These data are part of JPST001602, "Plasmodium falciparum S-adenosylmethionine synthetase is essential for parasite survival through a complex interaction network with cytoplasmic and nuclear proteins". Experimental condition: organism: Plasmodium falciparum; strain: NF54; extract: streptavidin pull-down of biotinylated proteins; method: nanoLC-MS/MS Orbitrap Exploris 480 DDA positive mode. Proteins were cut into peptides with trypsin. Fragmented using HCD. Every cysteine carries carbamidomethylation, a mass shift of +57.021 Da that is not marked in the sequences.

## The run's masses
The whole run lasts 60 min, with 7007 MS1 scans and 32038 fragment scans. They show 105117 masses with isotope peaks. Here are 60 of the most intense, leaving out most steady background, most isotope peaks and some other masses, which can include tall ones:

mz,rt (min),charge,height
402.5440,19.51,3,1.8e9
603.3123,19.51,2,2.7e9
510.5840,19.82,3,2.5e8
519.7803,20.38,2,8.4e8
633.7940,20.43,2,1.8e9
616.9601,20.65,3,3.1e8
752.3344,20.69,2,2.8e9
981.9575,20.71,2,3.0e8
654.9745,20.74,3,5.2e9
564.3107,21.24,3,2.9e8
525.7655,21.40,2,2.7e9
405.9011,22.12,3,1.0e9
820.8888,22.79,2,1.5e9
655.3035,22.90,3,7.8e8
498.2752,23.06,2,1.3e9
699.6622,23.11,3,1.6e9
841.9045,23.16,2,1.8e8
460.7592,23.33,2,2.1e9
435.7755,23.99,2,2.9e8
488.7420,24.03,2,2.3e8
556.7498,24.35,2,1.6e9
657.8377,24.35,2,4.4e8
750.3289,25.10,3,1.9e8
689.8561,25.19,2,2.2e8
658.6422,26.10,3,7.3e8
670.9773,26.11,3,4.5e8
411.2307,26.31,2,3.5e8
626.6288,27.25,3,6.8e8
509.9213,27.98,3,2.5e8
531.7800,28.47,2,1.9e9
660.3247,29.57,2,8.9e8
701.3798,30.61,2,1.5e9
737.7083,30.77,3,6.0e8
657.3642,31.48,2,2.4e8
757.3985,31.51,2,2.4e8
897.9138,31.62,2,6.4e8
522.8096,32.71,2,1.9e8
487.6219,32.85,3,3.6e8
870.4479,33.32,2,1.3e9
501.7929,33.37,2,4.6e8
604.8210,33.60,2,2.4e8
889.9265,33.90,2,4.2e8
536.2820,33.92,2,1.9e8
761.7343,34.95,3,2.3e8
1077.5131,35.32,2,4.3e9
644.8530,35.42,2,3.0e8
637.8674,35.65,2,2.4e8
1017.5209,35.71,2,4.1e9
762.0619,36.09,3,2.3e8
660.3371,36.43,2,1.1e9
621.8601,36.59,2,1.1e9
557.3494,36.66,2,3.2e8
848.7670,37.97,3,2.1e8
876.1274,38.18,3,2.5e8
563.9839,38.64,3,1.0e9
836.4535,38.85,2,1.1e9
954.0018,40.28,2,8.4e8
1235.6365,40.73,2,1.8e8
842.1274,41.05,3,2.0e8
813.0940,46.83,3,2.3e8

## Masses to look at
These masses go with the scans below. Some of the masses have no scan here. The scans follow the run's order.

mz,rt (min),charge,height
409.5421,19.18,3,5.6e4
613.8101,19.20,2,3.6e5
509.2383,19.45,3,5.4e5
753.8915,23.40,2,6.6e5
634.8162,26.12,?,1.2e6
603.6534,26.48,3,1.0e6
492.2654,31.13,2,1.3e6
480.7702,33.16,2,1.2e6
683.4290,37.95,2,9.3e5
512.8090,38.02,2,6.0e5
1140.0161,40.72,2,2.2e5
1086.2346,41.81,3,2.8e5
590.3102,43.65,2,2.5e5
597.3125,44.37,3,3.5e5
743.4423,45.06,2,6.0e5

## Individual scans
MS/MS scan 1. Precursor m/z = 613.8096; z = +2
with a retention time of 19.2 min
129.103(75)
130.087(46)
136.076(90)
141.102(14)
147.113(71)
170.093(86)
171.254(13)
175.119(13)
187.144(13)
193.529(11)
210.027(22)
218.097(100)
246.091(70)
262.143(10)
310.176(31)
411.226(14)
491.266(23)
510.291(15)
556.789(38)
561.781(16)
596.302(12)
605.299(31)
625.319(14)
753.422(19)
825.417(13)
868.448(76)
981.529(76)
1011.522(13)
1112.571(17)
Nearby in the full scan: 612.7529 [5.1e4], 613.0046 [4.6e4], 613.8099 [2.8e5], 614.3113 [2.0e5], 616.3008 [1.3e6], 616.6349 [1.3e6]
Call: NMIDKDVTYK (very high, 99%)
Assignments: a2 at 218.097, imm Y at 136.076, y7 at 868.448, y8 at 981.529, y1-H2O at 129.103, y1 at 147.113, b2 at 246.091, y1-NH3 at 130.087, y9^2 at 556.789, y2 at 310.176, parent-NH3^2 at 605.299, y8^2 at 491.266, y6 at 753.422, y9 at 1112.571, y4 at 510.291, y3 at 411.226, y5 at 625.319

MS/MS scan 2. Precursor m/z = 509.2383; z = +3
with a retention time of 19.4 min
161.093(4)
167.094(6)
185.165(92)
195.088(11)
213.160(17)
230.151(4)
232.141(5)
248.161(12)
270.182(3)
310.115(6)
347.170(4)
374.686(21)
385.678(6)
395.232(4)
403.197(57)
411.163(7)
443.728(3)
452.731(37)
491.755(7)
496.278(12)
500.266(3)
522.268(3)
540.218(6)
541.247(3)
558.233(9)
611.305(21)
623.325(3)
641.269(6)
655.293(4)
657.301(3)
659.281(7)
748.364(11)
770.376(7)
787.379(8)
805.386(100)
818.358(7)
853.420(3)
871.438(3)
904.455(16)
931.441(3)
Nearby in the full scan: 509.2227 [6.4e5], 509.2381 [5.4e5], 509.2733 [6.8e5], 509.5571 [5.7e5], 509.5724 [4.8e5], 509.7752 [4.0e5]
Call: TSCSHDISLYTNK (low, 60%); alternatively something else (low, 40%)
Assignments: a2 at 161.093

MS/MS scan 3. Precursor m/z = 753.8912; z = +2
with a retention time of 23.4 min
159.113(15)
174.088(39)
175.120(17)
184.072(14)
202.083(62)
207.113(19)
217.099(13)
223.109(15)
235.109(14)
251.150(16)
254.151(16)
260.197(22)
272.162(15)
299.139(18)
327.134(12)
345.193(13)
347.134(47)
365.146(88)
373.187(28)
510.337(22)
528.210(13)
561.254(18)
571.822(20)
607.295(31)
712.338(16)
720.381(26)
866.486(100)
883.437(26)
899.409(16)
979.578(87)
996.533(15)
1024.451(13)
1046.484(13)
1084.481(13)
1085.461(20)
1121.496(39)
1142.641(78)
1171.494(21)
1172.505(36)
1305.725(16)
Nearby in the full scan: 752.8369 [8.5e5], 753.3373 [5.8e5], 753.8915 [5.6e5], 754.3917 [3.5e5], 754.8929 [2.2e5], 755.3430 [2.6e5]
Call: NSYYINNQHLLK (very high, 99%)
Assignments: y7 at 866.486, b3 at 365.146, y8 at 979.578, y9 at 1142.641, b2 at 202.083, b3-H2O at 347.134, a2 at 174.088, y2 at 260.197, y4 at 510.337, y9^2 at 571.822, internal YY-CO at 299.139, internal HL at 251.150, b2-H2O at 184.072, b4 at 528.210, internal YY at 327.134

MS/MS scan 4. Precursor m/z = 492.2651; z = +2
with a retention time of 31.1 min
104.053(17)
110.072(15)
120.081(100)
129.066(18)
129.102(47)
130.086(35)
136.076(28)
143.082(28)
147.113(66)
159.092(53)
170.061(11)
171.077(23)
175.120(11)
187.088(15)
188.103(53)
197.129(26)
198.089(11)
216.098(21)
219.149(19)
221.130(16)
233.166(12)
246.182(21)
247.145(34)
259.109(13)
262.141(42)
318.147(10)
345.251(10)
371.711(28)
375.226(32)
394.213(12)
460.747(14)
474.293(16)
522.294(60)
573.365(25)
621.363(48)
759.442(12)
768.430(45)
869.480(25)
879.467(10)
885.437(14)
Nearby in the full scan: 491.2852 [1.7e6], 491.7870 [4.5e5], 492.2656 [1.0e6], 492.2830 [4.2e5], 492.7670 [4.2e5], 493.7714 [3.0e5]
Call: NTFVFLDK (very high, 99%)
Assignments: imm F at 120.081, y1 at 147.113, y4 at 522.294, a2 at 188.103, y5 at 621.363, y1-H2O at 129.102, y6 at 768.430, y2 at 262.141, y1-NH3 at 130.086, internal FV at 247.145, y3 at 375.226, y7 at 869.480, b2 at 216.098, internal FV-CO at 219.149, internal FVF at 394.213, b2-H2O at 198.089

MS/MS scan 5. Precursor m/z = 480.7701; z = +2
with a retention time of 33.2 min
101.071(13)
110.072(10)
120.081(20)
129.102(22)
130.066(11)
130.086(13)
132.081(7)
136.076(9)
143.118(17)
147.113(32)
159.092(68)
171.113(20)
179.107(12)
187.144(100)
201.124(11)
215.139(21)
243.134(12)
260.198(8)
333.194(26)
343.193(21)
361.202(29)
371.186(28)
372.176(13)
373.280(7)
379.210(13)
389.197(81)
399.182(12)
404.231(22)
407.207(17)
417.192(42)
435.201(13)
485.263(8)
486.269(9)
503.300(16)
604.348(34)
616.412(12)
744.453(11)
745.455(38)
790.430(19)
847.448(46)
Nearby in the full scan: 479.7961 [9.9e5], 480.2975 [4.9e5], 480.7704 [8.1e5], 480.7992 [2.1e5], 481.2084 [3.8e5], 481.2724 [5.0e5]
Call: LGWTVAWK (very high, 99%)
Assignments: imm W at 159.092, y7 at 847.448, y5 at 604.348, y1 at 147.113, y2 at 333.194, y1-H2O at 129.102, y3 at 404.231, b2 at 171.113, y6 at 790.430, a2 at 143.118, y4 at 503.300, y1-NH3 at 130.086, y4-NH3 at 486.269

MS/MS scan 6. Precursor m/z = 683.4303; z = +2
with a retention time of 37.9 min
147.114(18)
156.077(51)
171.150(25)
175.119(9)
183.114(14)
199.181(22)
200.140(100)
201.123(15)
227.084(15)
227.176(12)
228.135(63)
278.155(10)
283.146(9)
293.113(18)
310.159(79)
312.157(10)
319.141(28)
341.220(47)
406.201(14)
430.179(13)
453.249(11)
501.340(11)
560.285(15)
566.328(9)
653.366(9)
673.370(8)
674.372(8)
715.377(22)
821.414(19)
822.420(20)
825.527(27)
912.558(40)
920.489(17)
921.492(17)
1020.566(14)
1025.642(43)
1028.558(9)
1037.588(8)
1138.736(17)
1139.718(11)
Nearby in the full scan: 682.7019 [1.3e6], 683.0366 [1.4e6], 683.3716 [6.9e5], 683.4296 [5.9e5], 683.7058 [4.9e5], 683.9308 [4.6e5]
Call: NLIISPNIQLIK (very high, 99%)
Assignments: a2 at 200.140, b2 at 228.135, b3 at 341.220, y9 at 1025.642, y8 at 912.558, y7 at 825.527, internal LI-CO at 199.181, y1 at 147.114, y10 at 1138.736, internal IS at 201.123, internal IS-H2O at 183.114, internal LI at 227.176, y4 at 501.340, internal PNIQ at 453.249

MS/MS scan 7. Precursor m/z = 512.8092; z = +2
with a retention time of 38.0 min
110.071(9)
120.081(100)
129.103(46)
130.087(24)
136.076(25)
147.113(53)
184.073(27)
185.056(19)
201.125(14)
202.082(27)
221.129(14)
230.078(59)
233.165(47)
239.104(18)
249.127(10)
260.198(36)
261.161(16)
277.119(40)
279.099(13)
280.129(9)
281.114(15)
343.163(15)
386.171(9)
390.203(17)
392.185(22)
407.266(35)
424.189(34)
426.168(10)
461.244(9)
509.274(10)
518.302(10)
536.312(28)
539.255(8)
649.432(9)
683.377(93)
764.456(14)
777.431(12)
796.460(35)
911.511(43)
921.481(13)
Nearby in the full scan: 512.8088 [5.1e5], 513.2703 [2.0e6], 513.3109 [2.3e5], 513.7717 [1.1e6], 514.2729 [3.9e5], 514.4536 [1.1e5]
Call: IFDYLLLK (very high, 99%)
Assignments: imm F at 120.081, y1 at 147.113, a2 at 233.165, y1-H2O at 129.103, y2 at 260.198, imm Y at 136.076, y1-NH3 at 130.087, internal DYL at 392.185, b2 at 261.161, y6 at 764.456, internal FDY at 426.168, y5 at 649.432, b4 at 539.255

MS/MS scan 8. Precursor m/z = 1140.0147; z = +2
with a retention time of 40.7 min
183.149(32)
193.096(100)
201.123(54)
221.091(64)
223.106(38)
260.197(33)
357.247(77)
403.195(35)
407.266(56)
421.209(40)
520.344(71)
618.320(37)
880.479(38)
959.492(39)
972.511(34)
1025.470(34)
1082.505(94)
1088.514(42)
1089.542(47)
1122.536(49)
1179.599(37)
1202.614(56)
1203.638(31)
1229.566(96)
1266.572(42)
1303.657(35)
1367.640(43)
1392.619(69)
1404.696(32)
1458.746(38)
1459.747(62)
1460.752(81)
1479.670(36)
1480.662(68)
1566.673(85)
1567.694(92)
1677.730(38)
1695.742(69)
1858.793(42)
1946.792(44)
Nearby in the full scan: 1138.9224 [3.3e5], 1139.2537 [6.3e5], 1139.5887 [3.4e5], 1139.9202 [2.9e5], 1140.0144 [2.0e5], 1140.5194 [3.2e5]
Call: GYISYESSYFSDNMDLFIK (very high, 99%)
Assignments: a2 at 193.096, y10 at 1229.566, y9 at 1082.505, y13 at 1566.673, y4 at 520.344, y11 at 1392.619, y14 at 1695.742, b2 at 221.091, y3 at 407.266, y15 at 1858.793, b4 at 421.209, y14-H2O at 1677.730, y12 at 1479.670, b4-H2O at 403.195, y2 at 260.197

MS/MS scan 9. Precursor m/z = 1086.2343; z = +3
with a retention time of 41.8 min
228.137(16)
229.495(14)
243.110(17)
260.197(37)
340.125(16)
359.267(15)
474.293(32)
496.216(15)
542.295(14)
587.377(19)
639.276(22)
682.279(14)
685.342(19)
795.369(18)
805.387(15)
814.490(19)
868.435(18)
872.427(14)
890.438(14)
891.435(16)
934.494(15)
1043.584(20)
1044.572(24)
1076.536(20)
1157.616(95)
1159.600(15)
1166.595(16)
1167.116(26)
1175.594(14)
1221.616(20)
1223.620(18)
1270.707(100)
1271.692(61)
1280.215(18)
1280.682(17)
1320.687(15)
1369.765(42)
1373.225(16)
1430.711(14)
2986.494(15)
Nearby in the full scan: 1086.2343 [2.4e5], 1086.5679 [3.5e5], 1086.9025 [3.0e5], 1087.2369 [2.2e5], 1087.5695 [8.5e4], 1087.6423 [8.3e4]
Call: GVQNNADLLYDVDKDNLVINNDNLIDVLK (high, 90%)
Assignments: y11 at 1270.707, y10 at 1157.616, y12 at 1369.765, y2 at 260.197, y4 at 474.293, y9 at 1043.584, y5 at 587.377, y7 at 814.490, b8-NH3 at 795.369, internal QN at 243.110, y20^2 at 1166.595, internal VQ at 228.137, b5-NH3 at 496.216, y3 at 359.267, b7-NH3 at 682.279

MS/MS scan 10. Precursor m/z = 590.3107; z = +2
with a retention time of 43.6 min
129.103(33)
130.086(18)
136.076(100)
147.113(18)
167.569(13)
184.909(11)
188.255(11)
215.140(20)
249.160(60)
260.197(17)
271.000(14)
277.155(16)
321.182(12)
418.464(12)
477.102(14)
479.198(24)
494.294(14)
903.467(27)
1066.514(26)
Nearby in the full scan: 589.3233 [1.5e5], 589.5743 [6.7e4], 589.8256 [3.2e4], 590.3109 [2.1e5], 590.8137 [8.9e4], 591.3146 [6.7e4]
Call: IYDFFSFIK (high, 95%)
Assignments: imm Y at 136.076, a2 at 249.160, y1-H2O at 129.103, y7 at 903.467, y8 at 1066.514, y1 at 147.113, y1-NH3 at 130.086, y2 at 260.197, b2 at 277.155, y4 at 494.294, y5^2 at 321.182

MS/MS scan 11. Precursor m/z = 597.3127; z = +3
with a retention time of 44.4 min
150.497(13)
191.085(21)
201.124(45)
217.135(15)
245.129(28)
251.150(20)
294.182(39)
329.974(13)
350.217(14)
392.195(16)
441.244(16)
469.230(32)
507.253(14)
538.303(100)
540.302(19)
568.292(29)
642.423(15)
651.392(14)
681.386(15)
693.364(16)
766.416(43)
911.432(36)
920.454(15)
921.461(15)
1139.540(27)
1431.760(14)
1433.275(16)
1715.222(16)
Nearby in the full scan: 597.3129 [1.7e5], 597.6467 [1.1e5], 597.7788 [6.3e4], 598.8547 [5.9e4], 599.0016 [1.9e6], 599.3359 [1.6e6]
Call: SMIHVIDDLDIPFFK (very high, 99%)
Assignments: y4 at 538.303, y6 at 766.416, y2 at 294.182, b8 at 911.432, b4 at 469.230, b5 at 568.292, internal PF at 245.129, b10 at 1139.540, a2 at 191.085, internal IH at 251.150, internal PFF at 392.195, y3 at 441.244, internal PF-CO at 217.135, b6 at 681.386, internal IHV at 350.217, y5 at 651.392

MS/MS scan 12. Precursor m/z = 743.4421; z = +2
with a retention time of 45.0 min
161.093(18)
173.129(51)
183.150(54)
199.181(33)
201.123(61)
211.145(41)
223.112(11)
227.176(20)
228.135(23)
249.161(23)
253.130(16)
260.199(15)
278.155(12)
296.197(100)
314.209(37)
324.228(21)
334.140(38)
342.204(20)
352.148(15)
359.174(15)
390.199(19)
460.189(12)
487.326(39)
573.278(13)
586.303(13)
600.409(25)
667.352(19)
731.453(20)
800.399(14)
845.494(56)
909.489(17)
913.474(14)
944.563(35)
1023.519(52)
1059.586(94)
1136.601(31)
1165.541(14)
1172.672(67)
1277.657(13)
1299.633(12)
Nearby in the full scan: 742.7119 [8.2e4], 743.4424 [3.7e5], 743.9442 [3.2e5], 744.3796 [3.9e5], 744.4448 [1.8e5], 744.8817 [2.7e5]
Call: LSILDVNMINIIK (very high, 99%)
Assignments: b3-H2O at 296.197, y9 at 1059.586, y10 at 1172.672, b2 at 201.123, y7 at 845.494, a2 at 173.129, y4 at 487.326, b3 at 314.209, y8 at 944.563, internal IL-CO at 199.181, y5 at 600.409, internal IN at 228.135, internal ILD at 342.204, internal IL at 227.176, y6 at 731.453, internal NMI at 359.174, y2 at 260.199, internal DVNM at 460.189

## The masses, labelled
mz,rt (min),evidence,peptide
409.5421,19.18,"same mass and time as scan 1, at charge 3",NMIDKDVTYK
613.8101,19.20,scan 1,NMIDKDVTYK
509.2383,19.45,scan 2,TSCSHDISLYTNK (uncertain)
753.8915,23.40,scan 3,NSYYINNQHLLK
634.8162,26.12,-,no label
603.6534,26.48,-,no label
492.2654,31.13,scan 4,NTFVFLDK
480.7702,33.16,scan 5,LGWTVAWK
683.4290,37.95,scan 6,NLIISPNIQLIK
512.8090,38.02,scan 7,IFDYLLLK
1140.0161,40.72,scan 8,GYISYESSYFSDNMDLFIK
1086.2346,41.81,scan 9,GVQNNADLLYDVDKDNLVINNDNLIDVLK
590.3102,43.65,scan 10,IYDFFSFIK
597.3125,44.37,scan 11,SMIHVIDDLDIPFFK
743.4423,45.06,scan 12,LSILDVNMINIIK